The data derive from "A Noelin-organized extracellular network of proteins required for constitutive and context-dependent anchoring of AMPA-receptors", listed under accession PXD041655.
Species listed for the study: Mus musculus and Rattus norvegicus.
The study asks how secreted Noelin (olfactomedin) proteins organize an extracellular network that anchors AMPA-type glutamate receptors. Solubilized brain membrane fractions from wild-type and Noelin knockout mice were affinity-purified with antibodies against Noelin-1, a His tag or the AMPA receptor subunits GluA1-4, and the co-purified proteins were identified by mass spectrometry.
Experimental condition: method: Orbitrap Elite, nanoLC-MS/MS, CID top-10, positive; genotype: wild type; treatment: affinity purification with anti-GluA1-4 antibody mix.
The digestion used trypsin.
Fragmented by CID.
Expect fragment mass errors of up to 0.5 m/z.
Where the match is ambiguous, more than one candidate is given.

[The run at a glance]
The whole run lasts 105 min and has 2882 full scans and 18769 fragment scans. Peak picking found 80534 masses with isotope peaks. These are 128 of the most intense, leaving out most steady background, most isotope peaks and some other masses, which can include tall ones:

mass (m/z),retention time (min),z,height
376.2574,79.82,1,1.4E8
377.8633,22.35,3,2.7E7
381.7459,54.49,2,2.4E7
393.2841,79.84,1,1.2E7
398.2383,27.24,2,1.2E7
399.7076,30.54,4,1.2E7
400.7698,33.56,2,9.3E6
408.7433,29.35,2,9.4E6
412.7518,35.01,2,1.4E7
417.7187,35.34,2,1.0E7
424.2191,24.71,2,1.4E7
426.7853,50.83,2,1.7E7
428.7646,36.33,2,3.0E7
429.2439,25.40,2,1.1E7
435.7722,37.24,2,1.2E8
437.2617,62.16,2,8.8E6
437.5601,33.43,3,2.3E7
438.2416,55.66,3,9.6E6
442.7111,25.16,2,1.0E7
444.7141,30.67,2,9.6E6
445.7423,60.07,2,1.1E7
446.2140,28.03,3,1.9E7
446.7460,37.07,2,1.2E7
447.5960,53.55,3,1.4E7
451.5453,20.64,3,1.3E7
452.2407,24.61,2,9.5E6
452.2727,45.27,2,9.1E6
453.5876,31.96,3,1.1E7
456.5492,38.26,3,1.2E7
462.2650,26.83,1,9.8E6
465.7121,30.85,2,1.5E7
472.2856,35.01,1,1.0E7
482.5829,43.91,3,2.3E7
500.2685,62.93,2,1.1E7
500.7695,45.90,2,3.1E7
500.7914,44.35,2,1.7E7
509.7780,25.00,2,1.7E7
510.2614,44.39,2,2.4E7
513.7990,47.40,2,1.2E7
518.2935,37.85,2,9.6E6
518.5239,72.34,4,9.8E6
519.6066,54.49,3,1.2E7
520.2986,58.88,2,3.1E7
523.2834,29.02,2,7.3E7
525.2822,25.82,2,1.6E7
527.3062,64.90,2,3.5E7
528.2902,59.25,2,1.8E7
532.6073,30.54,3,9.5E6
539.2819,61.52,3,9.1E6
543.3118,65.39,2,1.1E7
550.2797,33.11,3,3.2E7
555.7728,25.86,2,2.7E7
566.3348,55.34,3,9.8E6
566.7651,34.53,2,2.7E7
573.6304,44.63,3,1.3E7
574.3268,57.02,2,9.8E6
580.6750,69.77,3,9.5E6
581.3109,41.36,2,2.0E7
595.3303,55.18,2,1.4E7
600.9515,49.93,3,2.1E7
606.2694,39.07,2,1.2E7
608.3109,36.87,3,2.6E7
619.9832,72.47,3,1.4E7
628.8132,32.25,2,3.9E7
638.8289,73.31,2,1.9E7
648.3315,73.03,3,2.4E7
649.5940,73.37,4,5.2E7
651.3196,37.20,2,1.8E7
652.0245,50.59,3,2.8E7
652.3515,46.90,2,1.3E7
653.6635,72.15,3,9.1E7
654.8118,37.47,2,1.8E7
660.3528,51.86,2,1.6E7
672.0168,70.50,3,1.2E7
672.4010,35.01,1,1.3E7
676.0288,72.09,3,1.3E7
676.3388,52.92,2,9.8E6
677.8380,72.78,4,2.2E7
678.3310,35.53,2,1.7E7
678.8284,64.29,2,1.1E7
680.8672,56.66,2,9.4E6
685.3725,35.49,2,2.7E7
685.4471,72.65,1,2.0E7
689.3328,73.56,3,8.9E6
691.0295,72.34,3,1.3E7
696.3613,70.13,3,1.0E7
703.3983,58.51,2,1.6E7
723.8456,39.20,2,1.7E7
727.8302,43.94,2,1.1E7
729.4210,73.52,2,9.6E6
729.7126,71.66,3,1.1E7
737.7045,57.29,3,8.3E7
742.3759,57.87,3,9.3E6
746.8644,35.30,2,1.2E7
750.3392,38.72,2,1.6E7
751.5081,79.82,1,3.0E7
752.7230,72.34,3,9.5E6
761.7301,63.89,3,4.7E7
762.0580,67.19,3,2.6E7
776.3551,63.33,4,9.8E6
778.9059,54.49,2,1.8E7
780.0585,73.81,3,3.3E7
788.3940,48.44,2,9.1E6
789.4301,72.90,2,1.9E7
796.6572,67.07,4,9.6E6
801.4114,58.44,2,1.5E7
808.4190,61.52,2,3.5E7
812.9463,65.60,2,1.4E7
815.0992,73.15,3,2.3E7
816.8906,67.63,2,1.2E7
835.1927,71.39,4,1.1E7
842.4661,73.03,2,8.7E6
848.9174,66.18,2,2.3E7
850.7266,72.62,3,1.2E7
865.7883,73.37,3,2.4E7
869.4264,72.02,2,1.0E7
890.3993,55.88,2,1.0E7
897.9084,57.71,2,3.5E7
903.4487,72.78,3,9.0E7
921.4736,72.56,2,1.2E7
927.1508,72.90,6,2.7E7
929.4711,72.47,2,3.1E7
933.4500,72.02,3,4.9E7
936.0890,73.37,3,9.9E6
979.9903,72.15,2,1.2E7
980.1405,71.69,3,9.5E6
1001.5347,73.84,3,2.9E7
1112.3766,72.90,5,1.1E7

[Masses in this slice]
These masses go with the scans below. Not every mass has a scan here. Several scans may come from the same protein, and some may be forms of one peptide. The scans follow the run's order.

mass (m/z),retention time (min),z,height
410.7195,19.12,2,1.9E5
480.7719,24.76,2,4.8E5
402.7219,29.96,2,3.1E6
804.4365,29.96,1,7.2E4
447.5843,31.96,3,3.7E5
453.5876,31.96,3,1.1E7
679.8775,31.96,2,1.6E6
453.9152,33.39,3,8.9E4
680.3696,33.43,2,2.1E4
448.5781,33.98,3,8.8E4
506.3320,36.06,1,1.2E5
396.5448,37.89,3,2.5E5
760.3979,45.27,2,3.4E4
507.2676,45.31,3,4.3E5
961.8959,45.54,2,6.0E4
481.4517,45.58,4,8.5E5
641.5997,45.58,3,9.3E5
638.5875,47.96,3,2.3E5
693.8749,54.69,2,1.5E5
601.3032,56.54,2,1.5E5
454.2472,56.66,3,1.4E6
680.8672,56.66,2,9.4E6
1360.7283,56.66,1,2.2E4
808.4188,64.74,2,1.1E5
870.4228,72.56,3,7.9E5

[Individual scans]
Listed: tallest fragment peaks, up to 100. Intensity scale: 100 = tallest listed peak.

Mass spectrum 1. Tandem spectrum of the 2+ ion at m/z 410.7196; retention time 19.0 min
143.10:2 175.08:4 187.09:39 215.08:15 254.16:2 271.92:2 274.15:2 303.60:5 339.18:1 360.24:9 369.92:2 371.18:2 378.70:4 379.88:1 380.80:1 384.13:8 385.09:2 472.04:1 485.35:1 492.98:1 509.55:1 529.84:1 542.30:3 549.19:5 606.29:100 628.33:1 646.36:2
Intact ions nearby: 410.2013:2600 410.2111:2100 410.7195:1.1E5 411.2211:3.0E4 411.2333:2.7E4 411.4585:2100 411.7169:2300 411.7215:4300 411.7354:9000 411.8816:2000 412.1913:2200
Interpretation: TLGM[+15.9949]QVR
Confidence in the match: 99%
Not ruled out: none found
Protein: Monoacylglycerol lipase ABHD6 (Abhd6, Q8R2Y0)
Peak assignments:
y1: 175.08
y2: 274.15
y4: 549.19
y5: 606.29
y5^2: 303.60
y6^2: 360.24
b2: 215.08
b6: 646.36
y3-H2O: 384.13
b3-H2O: 254.16
a2: 187.09

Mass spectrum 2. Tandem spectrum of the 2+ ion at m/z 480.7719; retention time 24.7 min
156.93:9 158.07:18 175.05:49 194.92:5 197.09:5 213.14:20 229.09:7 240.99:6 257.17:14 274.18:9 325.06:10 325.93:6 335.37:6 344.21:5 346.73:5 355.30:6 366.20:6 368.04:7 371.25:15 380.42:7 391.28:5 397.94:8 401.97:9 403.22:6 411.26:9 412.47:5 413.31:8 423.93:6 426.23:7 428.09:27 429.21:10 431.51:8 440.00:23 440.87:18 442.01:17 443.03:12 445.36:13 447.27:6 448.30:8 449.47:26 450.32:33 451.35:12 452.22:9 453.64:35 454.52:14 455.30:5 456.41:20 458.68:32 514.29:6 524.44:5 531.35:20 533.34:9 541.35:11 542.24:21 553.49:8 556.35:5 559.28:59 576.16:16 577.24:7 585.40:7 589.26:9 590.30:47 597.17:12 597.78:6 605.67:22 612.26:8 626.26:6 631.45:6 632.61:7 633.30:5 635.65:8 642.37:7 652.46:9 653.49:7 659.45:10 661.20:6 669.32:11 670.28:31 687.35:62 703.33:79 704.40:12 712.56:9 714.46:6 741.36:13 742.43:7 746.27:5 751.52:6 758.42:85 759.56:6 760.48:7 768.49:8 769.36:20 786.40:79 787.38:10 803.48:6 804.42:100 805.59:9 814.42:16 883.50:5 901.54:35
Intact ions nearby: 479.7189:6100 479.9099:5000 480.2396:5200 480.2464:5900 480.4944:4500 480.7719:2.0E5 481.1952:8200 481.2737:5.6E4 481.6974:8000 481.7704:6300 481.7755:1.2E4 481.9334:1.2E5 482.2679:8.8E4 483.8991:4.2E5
Compared with scan 1, the neutral mass is about 140.10 Da heavier. The peaks in common include that scan's y1 and y2. Shifted by that mass: that scan's b6 to 786.40 (b7 here).
Interpretation: RTLGMQVR
Confidence in the match: 99%
Not ruled out: none found
Protein: Monoacylglycerol lipase ABHD6 (Abhd6, Q8R2Y0)
Peak assignments:
y1: 175.05
y2: 274.18
y4: 533.34
y5: 590.30
y6: 703.33
y7: 804.42
b3: 371.25
b5: 559.28
b6: 687.35
b7: 786.40
y1-NH3: 158.07
y2-NH3: 257.17
b4-NH3: 411.26
b5-H2O: 541.35
b5-NH3: 542.24
b6-H2O: 669.32
b6-NH3: 670.28
b7-H2O: 768.49
b7-NH3: 769.36
y6 iso1: 704.40
y7 iso1: 805.59

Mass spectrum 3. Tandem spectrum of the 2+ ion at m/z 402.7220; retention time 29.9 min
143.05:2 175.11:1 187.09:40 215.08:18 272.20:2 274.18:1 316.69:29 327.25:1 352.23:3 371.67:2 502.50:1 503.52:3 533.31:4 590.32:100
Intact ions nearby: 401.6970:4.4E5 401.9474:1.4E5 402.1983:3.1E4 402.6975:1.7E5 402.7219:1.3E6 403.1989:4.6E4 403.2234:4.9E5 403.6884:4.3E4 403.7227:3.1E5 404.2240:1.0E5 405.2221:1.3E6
Against scan 1, the neutral mass is about 16.00 Da lighter. Recurring here: scan 1's b2, y1 and y2. Moved by the same mass, divided by the ion's charge: that scan's y4 to 533.31, y5 to 590.32, y6^2 to 352.23.
Interpretation: TLGMQVR
Confidence in the match: 98%
Not ruled out: none found
Protein: Monoacylglycerol lipase ABHD6 (Abhd6, Q8R2Y0)
Peak assignments:
y1: 175.11
y2: 274.18
y4: 533.31
y5: 590.32
y6^2: 352.23
b2: 215.08
b3: 272.20
a2: 187.09

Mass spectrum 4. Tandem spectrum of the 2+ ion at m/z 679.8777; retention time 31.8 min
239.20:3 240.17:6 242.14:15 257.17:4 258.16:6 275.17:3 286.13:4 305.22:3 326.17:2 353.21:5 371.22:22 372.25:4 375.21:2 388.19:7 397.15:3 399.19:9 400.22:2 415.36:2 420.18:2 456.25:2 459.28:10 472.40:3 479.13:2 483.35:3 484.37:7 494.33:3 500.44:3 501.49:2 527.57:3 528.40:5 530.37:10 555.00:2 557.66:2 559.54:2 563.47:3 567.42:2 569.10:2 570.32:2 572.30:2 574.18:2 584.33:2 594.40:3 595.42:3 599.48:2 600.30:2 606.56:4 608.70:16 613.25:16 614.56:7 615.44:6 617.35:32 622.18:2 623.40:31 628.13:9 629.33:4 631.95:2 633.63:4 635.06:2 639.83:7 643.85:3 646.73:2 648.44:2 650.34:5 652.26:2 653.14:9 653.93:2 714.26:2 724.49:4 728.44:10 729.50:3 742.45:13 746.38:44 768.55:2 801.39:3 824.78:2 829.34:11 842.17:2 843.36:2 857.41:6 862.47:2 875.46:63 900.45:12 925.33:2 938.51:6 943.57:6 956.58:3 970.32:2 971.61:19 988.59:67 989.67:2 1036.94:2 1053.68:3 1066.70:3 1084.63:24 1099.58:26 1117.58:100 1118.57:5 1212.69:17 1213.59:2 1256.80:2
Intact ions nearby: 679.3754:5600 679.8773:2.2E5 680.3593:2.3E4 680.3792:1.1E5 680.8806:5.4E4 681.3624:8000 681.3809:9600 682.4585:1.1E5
Interpretation: LKELEESAAIQK
Confidence in the match: 99%
Not ruled out: none found
Protein: Monoacylglycerol lipase ABHD6 (Abhd6, Q8R2Y0)
Peak assignments:
y2: 275.17
y3: 388.19
y4: 459.28
y5: 530.37
y6: 617.35
y7: 746.38
y8: 875.46
y9: 988.59
y10: 1117.58
y11^2: 623.40
b2: 242.14
b3: 371.22
b4: 484.37
b5: 613.25
b6: 742.45
b7: 829.34
b8: 900.45
b9: 971.61
b10: 1084.63
b11: 1212.69
y2-H2O: 257.17
y2-NH3: 258.16
y6-NH3: 600.30
y7-H2O: 728.44
y8-H2O: 857.41
y10-H2O: 1099.58
b3-H2O: 353.21
b5-H2O: 595.42
b6-H2O: 724.49
a4: 456.25
b3 iso1: 372.25
y7-H2O iso1: 729.50
y9 iso1: 989.67
y10 iso1: 1118.57
b11 iso1: 1213.59

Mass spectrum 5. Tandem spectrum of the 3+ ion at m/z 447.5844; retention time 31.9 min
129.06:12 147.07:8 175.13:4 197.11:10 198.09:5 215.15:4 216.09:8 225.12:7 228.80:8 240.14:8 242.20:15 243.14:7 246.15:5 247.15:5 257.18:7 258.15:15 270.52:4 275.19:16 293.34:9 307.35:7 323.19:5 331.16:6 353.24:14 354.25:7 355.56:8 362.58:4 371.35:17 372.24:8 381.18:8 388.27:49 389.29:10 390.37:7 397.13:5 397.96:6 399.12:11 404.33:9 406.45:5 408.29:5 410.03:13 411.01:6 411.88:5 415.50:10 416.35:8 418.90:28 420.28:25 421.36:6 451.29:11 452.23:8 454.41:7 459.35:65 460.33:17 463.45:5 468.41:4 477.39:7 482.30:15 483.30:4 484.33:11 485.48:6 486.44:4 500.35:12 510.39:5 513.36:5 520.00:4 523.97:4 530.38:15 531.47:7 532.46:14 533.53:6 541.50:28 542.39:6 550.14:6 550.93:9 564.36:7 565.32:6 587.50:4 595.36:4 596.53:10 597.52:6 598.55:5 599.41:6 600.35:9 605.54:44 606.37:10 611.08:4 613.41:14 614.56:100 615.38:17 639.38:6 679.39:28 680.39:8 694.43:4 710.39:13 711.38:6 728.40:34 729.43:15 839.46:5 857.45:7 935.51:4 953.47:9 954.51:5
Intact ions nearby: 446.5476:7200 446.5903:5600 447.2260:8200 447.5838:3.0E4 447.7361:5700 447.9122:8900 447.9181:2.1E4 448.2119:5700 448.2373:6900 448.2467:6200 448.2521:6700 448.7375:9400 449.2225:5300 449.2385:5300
Compared with scan 4, this peptide measures about 18.01 Da lighter. Shared peaks include that scan's b2, b3, b4, b5, y2, y3, y4 and y5. Moved by the same mass, divided by the ion's charge: that scan's b9 to 953.47, y7 to 728.40, y8 to 857.45, y11^2 to 614.56.
Interpretation: LKELEE[-18.0106]SAAIQK
Confidence in the match: 65%
Not ruled out: LKELEES[-18.0106]AAIQK (25%)
Protein: Monoacylglycerol lipase ABHD6 (Abhd6, Q8R2Y0)
Peak assignments (top candidate):
y1: 147.07
y2: 275.19
y3: 388.27
y4: 459.35
y5: 530.38
y7: 728.40
y8: 857.45
y11^2: 614.56
b2: 242.20
b3: 371.35
b4: 484.33
b5: 613.41
b9: 953.47
y2-NH3: 258.15
y5-NH3: 513.36
y6-NH3: 600.35
y7-H2O: 710.39
y8-H2O^2: 420.28
y10-H2O^2: 541.50
y11-H2O^2: 605.54
b3-H2O: 353.24
b5-H2O: 595.36
b9-H2O: 935.51
y3 iso1: 389.29
y4 iso1: 460.33
y5 iso1: 531.47
y7 iso1: 729.43
b9 iso1: 954.51

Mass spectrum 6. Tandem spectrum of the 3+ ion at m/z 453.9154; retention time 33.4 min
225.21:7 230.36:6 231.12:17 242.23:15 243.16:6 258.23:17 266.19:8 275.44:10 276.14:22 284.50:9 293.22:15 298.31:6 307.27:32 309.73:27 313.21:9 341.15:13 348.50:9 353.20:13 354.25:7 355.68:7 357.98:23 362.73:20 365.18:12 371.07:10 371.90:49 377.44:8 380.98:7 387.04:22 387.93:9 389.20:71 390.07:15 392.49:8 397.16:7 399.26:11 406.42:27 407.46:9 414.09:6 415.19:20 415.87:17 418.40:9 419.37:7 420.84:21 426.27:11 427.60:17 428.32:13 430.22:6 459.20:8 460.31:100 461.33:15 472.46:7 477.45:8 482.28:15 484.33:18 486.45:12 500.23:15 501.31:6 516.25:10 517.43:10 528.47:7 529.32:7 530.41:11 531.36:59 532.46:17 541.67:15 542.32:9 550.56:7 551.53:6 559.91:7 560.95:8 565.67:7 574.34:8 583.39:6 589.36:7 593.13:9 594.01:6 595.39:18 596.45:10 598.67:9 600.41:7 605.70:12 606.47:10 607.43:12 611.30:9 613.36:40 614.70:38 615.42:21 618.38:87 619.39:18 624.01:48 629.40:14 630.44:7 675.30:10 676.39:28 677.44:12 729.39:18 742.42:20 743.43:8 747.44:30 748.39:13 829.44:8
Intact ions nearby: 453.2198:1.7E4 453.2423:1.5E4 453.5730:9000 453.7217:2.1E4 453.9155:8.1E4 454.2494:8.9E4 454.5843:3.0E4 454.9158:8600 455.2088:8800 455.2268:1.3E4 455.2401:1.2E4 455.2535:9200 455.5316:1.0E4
Compared with scan 4, this peptide measures about 0.98 Da heavier. The peaks in common include scan 4's b2, b4, b5, b6 and b7.
Interpretation: LKELEESAAIQ[+0.9840]K
Confidence in the match: 99%
Not ruled out: none found
Protein: Monoacylglycerol lipase ABHD6 (Abhd6, Q8R2Y0)
Peak assignments:
y2: 276.14
y3: 389.20
y4: 460.31
y5: 531.36
y5^2: 266.19
y6: 618.38
y6^2: 309.73
y7: 747.44
y10^2: 559.91
y11^2: 624.01
b2: 242.23
b4: 484.33
b5: 613.36
b5^2: 307.27
b6: 742.42
b6^2: 371.90
b7: 829.44
b11^2: 607.43
b2-NH3: 225.21
b3-H2O: 353.20
b5-H2O: 595.39
b9^2 or y9-H2O^2: 486.45
y3 iso1: 390.07
y4 iso1: 461.33
y5 iso1: 532.46
y6 iso1: 619.39
b6 iso1: 743.43
y7 iso1: 748.39

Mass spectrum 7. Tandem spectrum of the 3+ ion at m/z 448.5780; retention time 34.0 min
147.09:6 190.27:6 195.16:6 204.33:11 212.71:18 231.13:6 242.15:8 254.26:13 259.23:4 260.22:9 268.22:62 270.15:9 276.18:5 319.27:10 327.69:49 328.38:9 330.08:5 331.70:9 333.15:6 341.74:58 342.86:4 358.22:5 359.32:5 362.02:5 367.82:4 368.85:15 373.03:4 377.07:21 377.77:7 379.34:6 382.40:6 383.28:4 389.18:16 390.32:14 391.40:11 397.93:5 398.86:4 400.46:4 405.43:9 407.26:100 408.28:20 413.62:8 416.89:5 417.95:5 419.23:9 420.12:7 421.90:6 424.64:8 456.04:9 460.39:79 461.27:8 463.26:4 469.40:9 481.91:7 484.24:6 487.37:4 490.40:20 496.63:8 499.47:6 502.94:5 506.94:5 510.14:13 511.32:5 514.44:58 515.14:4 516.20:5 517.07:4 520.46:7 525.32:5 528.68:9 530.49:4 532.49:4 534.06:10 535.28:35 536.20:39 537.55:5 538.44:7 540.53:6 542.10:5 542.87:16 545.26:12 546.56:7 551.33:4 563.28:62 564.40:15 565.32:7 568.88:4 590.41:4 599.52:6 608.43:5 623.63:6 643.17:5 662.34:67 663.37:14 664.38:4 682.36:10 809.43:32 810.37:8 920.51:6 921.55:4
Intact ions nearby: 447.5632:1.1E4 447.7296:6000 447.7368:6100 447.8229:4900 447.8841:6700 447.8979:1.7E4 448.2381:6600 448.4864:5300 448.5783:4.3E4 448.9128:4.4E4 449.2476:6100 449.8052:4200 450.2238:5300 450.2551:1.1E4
Interpretation: RIHQFVEC[+71.0371]LK
Confidence in the match: 90%
Not ruled out: none found
Protein: Monoacylglycerol lipase ABHD6 (Abhd6, Q8R2Y0)
Peak assignments:
y1: 147.09
y2: 260.22
y4: 563.28
y5: 662.34
y5^2: 331.70
y6: 809.43
y6^2: 405.43
y7^2: 469.40
b2: 270.15
b3: 407.26
b3^2: 204.33
b4: 535.28
b4^2: 268.22
b5: 682.36
b5^2: 341.74
b7^2: 456.04
b8^2: 542.87
y4-H2O: 545.26
y7-H2O^2: 460.39
b3-H2O: 389.18
a2 or y2-H2O: 242.15
b3 iso1: 408.28
y4 iso1: 564.40
y5 iso1: 663.37
y6 iso1: 810.37

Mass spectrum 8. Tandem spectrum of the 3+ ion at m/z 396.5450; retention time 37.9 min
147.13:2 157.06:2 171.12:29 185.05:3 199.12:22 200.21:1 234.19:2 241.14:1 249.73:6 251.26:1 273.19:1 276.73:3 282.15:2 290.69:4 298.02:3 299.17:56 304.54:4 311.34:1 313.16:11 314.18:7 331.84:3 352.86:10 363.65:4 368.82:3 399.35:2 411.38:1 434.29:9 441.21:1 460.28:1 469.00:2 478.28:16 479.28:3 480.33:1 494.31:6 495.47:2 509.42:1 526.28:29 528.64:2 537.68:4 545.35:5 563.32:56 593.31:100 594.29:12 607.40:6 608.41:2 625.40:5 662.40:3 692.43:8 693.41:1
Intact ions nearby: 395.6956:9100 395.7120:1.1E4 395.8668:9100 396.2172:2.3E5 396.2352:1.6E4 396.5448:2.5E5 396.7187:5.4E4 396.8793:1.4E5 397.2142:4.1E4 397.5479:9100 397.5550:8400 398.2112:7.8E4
Compared with scan 7, the neutral mass is about 156.10 Da lighter. Recurring here: scan 7's y1, y4, y5 and y5^2. Moved by the same mass: that scan's b5 to 526.28 (b4 here).
Interpretation: IHQFVEC[+71.0371]LK
Confidence in the match: 70%
Not ruled out: none found
Protein: Monoacylglycerol lipase ABHD6 (Abhd6, Q8R2Y0), if the peptide is right
Peak assignments:
y1: 147.13
y3: 434.29
y4: 563.32
y5: 662.40
y5^2: 331.84
b4: 526.28
b5: 625.40
b5^2: 313.16
y4-H2O: 545.35
b5-H2O: 607.40
b6-H2O^2: 368.82
b5-H2O iso1: 608.41

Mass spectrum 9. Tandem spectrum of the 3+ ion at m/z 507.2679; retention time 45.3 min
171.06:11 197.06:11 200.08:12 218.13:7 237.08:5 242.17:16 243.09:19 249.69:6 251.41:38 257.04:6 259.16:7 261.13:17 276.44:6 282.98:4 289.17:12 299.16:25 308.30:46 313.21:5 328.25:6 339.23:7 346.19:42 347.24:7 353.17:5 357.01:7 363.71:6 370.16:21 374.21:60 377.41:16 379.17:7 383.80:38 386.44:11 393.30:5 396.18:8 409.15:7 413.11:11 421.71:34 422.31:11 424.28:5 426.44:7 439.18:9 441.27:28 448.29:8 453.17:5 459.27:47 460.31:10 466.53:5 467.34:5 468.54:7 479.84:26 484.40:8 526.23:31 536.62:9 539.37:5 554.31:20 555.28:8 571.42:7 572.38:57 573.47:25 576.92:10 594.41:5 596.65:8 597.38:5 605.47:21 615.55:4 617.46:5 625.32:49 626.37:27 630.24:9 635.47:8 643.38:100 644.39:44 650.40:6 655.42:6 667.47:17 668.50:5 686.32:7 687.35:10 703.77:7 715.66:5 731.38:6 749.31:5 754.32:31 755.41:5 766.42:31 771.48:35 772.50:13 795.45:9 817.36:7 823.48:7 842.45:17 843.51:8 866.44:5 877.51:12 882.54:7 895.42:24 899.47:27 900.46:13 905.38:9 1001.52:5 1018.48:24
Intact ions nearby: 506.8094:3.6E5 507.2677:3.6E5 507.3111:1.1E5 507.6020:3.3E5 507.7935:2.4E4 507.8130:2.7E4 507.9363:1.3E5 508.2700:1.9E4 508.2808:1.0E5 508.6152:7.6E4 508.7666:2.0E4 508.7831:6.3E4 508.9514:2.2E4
Interpretation: IHQFVEC[+47.9847]LKLNK
Confidence in the match: 90%
Not ruled out: none found
Protein: Monoacylglycerol lipase ABHD6 (Abhd6, Q8R2Y0)
Peak assignments:
y2: 261.13
y3: 374.21
y5^2: 308.30
y6: 766.42
y6^2: 383.80
y7: 895.42
y7^2: 448.29
y9^2: 571.42
y10^2: 635.47
b3: 379.17
b4: 526.23
b5: 625.32
b6: 754.32
b7: 905.38
b7^2: 453.17
b8: 1018.48
b10^2: 630.24
b11^2: 687.35
y2-H2O: 243.09
y7-H2O^2: 439.18
b6 iso1: 755.41

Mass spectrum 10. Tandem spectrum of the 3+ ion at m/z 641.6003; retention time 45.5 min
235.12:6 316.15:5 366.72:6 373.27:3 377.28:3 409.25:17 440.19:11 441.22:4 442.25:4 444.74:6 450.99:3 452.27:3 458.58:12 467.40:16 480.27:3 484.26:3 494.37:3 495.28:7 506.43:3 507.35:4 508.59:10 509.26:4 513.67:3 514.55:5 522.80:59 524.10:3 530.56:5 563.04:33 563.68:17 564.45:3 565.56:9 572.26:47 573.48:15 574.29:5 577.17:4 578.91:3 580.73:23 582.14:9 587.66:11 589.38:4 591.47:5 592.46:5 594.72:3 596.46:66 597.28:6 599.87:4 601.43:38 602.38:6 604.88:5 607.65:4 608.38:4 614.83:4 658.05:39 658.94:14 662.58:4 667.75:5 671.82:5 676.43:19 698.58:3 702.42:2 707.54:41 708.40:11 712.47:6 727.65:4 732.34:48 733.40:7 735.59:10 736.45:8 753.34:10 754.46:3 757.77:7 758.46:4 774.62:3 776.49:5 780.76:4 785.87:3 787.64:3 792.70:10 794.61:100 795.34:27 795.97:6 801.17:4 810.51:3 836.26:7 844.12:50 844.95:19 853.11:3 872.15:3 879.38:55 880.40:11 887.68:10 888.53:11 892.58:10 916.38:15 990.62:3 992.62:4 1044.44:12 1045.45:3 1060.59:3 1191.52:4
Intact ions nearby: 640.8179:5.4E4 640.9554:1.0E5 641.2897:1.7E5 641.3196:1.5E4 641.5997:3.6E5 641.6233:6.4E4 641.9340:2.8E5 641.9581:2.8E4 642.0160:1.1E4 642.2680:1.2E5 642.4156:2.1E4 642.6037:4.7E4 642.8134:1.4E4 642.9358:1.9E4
Interpretation: YAHHEDYQFC[+57.0215]YSFR
Confidence in the match: 99%
Not ruled out: none found
Protein: Monoacylglycerol lipase ABHD6 (Abhd6, Q8R2Y0)
Peak assignments:
y3: 409.25
y4: 572.26
y5: 732.34
y6: 879.38
y6^2: 440.19
y10^2: 707.54
y11^2: 776.49
y12^3: 563.68
b2: 235.12
b4: 509.26
b6: 753.34
b7: 916.38
b7^2: 458.58
b8: 1044.44
b8^2: 522.80
b9: 1191.52
b9^2: 596.46
b10^2: 676.43
b11^2: 757.77
y5 iso1: 733.40
b6 iso1: 754.46
b8 iso1: 1045.45

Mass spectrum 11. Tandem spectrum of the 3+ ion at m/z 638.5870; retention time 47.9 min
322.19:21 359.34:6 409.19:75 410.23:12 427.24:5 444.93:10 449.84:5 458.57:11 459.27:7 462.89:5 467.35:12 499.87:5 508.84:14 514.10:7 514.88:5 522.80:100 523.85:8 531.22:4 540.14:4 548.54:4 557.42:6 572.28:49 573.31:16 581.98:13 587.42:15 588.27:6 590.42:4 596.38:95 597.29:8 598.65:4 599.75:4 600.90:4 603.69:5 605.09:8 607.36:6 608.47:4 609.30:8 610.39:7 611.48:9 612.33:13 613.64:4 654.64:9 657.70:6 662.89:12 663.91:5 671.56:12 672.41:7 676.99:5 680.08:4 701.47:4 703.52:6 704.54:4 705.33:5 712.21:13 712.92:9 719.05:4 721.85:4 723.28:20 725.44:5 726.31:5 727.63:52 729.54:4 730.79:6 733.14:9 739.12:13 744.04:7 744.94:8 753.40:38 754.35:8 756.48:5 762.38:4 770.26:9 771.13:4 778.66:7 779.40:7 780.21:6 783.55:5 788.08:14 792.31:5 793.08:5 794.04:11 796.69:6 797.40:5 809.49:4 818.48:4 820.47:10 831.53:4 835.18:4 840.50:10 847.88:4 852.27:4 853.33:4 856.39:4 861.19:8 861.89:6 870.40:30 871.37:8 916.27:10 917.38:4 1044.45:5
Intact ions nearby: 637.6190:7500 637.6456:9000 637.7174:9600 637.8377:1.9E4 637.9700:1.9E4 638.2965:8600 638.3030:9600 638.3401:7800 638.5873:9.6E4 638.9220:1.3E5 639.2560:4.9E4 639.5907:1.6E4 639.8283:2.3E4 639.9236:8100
Compared with scan 10, the neutral mass is about 9.04 Da lighter. The peaks in common include scan 10's b7, b7^2, b8, b8^2, b9^2, y3 and y4. Shifted by that mass, divided by the ion's charge: scan 10's b11^2 to 753.40, y5 to 723.28.
Interpretation: YAHHEDYQFC[+47.9847]YSFR
Confidence in the match: 90%
Not ruled out: none found
Protein: Monoacylglycerol lipase ABHD6 (Abhd6, Q8R2Y0)
Peak assignments:
y2: 322.19
y3: 409.19
y4: 572.28
y5: 723.28
y12^2: 840.50
b7: 916.27
b7^2: 458.57
b8: 1044.45
b8^2: 522.80
b9^2: 596.38
b11^2: 753.40
b9-H2O^2: 587.42
b10-H2O^2: 662.89
y6 or b13^2: 870.40
y3 iso1: 410.23
y4 iso1: 573.31
b7 iso1: 917.38

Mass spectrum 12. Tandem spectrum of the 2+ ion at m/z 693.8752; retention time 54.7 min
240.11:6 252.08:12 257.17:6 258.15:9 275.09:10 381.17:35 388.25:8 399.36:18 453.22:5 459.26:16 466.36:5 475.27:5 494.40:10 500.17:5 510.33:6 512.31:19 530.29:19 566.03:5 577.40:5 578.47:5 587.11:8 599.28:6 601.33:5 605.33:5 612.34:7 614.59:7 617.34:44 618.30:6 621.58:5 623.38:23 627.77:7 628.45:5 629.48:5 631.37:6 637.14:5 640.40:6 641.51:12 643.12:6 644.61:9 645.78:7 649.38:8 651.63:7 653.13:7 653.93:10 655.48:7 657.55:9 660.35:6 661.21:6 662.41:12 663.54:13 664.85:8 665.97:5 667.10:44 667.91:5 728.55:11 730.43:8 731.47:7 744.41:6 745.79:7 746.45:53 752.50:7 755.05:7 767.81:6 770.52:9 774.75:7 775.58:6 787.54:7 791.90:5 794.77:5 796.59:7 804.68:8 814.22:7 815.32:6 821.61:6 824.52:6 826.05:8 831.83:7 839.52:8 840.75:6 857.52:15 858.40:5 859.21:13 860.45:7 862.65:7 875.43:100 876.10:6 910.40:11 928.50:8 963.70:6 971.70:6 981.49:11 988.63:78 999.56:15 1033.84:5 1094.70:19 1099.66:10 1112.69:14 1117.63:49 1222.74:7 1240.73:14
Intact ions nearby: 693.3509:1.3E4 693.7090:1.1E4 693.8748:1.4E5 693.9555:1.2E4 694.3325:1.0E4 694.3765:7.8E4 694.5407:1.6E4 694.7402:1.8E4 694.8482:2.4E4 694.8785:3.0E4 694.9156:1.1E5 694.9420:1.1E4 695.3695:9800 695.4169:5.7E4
Compared with scan 4, the neutral mass is about 27.99 Da heavier. The peaks in common include scan 4's y3, y4, y5, y6, y7, y8, y9 and y10. Shifted by that mass: scan 4's b3 to 399.36, b4 to 512.31, b5 to 641.51, b6 to 770.52, b7 to 857.52.
Interpretation: LK[+27.9949]ELEESAAIQK
Confidence in the match: 55%
Not ruled out: [+27.9949]-LKELEESAAIQK (30%)
Protein: Monoacylglycerol lipase ABHD6 (Abhd6, Q8R2Y0)
Peak assignments (top candidate):
y2: 275.09
y3: 388.25
y4: 459.26
y5: 530.29
y6: 617.34
y7: 746.45
y8: 875.43
y9: 988.63
y10: 1117.63
b3: 399.36
b4: 512.31
b5: 641.51
b6: 770.52
b7: 857.52
b8: 928.50
b9: 999.56
b10: 1112.69
b11: 1240.73
y2-H2O: 257.17
y2-NH3: 258.15
y7-H2O: 728.55
y10-H2O: 1099.66
b2-H2O: 252.08
b3-H2O: 381.17
b4-H2O: 494.40
b5-H2O: 623.38
b6-H2O: 752.50
b7-H2O: 839.52
b8-H2O: 910.40
b9-H2O: 981.49
b10-H2O: 1094.70
b11-H2O: 1222.74
y6 iso1: 618.30

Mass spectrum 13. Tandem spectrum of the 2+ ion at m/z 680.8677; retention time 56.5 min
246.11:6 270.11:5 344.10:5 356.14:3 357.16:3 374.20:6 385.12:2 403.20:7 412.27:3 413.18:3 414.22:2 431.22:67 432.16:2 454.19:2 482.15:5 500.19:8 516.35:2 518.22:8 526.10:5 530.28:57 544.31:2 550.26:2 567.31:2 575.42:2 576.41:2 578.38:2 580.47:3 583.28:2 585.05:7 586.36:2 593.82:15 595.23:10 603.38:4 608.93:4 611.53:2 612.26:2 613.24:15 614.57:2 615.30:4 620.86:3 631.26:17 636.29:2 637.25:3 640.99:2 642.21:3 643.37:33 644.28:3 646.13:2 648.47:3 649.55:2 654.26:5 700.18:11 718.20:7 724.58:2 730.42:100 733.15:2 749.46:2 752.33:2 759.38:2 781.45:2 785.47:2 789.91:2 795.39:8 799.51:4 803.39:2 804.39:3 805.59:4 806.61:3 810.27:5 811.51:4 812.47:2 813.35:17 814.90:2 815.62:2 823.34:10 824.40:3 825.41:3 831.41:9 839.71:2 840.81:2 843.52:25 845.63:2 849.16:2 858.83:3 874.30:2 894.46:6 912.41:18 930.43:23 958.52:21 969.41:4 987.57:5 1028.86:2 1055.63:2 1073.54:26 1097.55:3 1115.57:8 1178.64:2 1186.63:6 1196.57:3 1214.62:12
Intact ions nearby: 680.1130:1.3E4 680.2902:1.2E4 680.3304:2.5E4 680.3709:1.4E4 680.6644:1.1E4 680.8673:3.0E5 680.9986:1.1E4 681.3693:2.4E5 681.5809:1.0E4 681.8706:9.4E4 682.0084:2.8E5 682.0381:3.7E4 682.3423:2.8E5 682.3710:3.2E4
Interpretation: SSLDDLSIVGQVK
Confidence in the match: 99%
Not ruled out: none found
Protein: Monoacylglycerol lipase ABHD6 (Abhd6, Q8R2Y0)
Peak assignments:
y2: 246.11
y3: 374.20
y4: 431.22
y5: 530.28
y6: 643.37
y7: 730.42
y8: 843.52
y9: 958.52
y10: 1073.54
y11^2: 593.82
b4: 403.20
b5: 518.22
b6: 631.26
b7: 718.20
b8: 831.41
b9: 930.43
b10: 987.57
b11: 1115.57
b12: 1214.62
y8-H2O: 825.41
b3-H2O: 270.11
b4-H2O: 385.12
b5-H2O: 500.19
b6-H2O: 613.24
b7-H2O: 700.18
b8-H2O: 813.35
b9-H2O: 912.41
b10-H2O: 969.41
b11-H2O: 1097.55
b12-H2O: 1196.57
a8: 803.39
y4 iso1: 432.16
y6 iso1: 644.28

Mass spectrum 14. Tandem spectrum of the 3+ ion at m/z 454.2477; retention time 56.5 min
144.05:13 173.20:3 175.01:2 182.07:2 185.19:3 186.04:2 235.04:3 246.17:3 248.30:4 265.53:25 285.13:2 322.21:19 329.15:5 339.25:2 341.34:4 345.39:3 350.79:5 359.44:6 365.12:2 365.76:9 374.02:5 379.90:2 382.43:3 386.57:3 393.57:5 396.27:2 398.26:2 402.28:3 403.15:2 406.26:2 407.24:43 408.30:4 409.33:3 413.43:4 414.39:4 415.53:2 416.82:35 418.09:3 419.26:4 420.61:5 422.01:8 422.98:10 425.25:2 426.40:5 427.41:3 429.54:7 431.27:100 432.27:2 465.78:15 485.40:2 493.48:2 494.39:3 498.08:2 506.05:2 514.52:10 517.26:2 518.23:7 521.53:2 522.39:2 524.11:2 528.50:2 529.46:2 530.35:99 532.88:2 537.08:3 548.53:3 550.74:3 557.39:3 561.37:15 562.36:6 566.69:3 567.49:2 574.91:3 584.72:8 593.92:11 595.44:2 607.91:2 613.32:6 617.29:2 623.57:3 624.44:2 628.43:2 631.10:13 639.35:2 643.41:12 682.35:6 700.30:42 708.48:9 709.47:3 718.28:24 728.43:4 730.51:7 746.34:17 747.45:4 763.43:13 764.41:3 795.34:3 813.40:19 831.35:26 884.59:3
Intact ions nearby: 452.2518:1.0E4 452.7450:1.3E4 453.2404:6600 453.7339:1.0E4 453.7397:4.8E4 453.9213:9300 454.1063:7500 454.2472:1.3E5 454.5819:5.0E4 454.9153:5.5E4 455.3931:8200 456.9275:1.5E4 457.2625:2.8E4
The same neutral mass as scan 13, at another charge and at about the same time. Shared peaks include scan 13's b7, b8, y2, y4, y5, y6, y7 and y11^2.
Interpretation: SSLDDLSIVGQVK
Confidence in the match: 99%
Not ruled out: none found
Protein: Monoacylglycerol lipase ABHD6 (Abhd6, Q8R2Y0)
Peak assignments:
y2: 246.17
y4: 431.27
y5: 530.35
y6: 643.41
y6^2: 322.21
y7: 730.51
y7^2: 365.76
y11^2: 593.92
b2: 175.01
b5: 518.23
b7: 718.28
b8: 831.35
b9^2: 465.78
b7-H2O: 700.30
b8-H2O: 813.40
b8-H2O^2: 407.24
y4 iso1: 432.27

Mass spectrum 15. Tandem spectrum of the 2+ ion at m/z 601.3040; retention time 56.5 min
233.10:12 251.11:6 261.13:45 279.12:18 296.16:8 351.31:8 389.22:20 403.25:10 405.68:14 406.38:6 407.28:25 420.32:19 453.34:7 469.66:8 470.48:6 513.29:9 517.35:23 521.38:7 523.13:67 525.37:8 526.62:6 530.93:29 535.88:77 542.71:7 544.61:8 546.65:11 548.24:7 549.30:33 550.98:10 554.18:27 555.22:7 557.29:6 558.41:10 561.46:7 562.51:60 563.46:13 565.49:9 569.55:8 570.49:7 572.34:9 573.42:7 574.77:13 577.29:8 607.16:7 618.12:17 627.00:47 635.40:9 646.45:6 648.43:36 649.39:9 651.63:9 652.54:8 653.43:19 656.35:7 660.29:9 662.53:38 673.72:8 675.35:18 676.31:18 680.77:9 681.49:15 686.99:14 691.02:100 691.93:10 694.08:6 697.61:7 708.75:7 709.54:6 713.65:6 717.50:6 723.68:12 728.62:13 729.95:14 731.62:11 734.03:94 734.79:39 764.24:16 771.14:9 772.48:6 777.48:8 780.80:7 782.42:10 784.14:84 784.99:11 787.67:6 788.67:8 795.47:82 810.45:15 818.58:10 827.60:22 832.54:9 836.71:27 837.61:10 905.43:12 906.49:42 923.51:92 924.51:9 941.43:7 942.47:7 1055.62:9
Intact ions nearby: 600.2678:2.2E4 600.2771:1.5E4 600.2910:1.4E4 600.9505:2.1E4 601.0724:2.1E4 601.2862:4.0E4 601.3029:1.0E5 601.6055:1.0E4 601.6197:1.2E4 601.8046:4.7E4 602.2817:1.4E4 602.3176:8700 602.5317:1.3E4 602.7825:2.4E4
Interpretation: [+27.9949]-IHQFVEC[+57.0215]LK
Confidence in the match: 80%
Not ruled out: none found
Protein: Monoacylglycerol lipase ABHD6 (Abhd6, Q8R2Y0), if the peptide is right
Peak assignments:
y3: 420.32
y4: 549.30
y5: 648.43
y6: 795.47
y7: 923.51
y8^2: 530.93
b2: 279.12
b3: 407.28
b5: 653.43
b6: 782.42
b7: 942.47
b8: 1055.62
y3-NH3: 403.25
y6-H2O: 777.48
b2-H2O: 261.13
b3-H2O: 389.22
b5-H2O: 635.40
a2: 251.11
y5 iso1: 649.39

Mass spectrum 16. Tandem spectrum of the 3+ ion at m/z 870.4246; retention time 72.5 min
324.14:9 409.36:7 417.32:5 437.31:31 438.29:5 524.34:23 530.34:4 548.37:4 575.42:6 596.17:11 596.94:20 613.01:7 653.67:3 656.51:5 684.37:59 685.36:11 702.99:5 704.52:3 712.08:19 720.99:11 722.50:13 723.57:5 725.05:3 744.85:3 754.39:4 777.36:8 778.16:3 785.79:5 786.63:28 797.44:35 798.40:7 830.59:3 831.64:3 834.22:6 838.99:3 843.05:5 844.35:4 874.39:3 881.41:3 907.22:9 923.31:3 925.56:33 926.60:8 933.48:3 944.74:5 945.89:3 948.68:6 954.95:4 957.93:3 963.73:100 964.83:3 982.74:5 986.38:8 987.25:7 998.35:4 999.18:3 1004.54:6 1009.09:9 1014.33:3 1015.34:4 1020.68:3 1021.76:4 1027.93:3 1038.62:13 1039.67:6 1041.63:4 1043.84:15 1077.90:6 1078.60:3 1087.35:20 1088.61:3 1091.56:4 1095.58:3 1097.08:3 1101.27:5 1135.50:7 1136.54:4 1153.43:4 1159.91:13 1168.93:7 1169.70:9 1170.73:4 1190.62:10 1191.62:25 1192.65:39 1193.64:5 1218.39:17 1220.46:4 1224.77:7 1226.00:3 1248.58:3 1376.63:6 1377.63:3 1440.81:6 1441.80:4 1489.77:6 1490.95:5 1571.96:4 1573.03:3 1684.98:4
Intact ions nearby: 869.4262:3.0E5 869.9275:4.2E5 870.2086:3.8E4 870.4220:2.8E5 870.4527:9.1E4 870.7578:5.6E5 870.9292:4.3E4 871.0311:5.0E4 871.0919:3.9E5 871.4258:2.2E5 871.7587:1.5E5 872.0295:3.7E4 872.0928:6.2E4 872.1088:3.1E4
Interpretation: IPLIPSTPEEM[+15.9949]SEMLQLC[+57.0215]SYVR
Confidence in the match: 98%
Not ruled out: none found
Protein: Monoacylglycerol lipase ABHD6 (Abhd6, Q8R2Y0)
Peak assignments:
y4: 524.34
y5: 684.37
y6: 797.44
y7: 925.56
y8: 1038.62
y9: 1169.70
b3: 324.14
b7: 722.50
b9: 948.68
b11: 1224.77
b11^2: 613.01
b12^2: 656.51
b13: 1440.81
b13^2: 720.99
b14^2: 786.63
b15: 1684.98
b15^2: 843.05
b16^2: 907.22
b17^2: 963.73
b18^2: 1043.84
b21^2: 1218.39
y8-H2O: 1020.68
b7-H2O: 704.52
b13-H2O^2: 712.08
y3 or b4: 437.31
b19^2 or y18^2: 1087.35
y5 iso1: 685.36
b7 iso1: 723.57
y6 iso1: 798.40
y7 iso1: 926.60
y8 iso1: 1039.67
y9 iso1: 1170.73
b13 iso1: 1441.80

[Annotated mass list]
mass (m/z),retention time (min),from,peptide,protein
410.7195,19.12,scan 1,TLGM[+15.9949]QVR,Abhd6
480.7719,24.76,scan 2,RTLGMQVR,Abhd6
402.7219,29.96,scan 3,TLGMQVR,Abhd6
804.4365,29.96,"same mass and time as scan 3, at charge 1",TLGMQVR,Abhd6
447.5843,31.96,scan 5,LKELEE[-18.0106]SAAIQK (site uncertain),Abhd6
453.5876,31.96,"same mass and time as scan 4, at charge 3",LKELEESAAIQK,Abhd6
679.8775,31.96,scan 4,LKELEESAAIQK,Abhd6
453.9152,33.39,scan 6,LKELEESAAIQ[+0.9840]K,Abhd6
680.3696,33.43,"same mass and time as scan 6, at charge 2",LKELEESAAIQ[+0.9840]K,Abhd6
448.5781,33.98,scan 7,RIHQFVEC[+71.0371]LK,Abhd6
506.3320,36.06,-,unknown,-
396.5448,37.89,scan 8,IHQFVEC[+71.0371]LK (uncertain),"Abhd6, if the peptide is right"
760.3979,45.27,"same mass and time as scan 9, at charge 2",IHQFVEC[+47.9847]LKLNK,Abhd6
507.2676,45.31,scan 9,IHQFVEC[+47.9847]LKLNK,Abhd6
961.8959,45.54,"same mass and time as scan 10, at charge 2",YAHHEDYQFC[+57.0215]YSFR,Abhd6
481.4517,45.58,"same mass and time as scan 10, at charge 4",YAHHEDYQFC[+57.0215]YSFR,Abhd6
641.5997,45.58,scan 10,YAHHEDYQFC[+57.0215]YSFR,Abhd6
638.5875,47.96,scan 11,YAHHEDYQFC[+47.9847]YSFR,Abhd6
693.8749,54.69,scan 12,LK[+27.9949]ELEESAAIQK (site uncertain),Abhd6
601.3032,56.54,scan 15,[+27.9949]-IHQFVEC[+57.0215]LK (uncertain),"Abhd6, if the peptide is right"
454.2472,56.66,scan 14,SSLDDLSIVGQVK,Abhd6
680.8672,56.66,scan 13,SSLDDLSIVGQVK,Abhd6
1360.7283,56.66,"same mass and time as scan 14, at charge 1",SSLDDLSIVGQVK,Abhd6
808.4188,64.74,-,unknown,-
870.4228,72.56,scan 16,IPLIPSTPEEM[+15.9949]SEMLQLC[+57.0215]SYVR,Abhd6

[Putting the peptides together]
- Scans 1, 2, 3, 4, 5, 6, 7, 9, 10, 11, 12, 13, 14 and 16: 8 peptides of Monoacylglycerol lipase ABHD6 (Abhd6, Q8R2Y0). These scans cover residues 44-65, 114-139 and 188-221 of its 336 residues. Scans 8 and 15 may belong here too.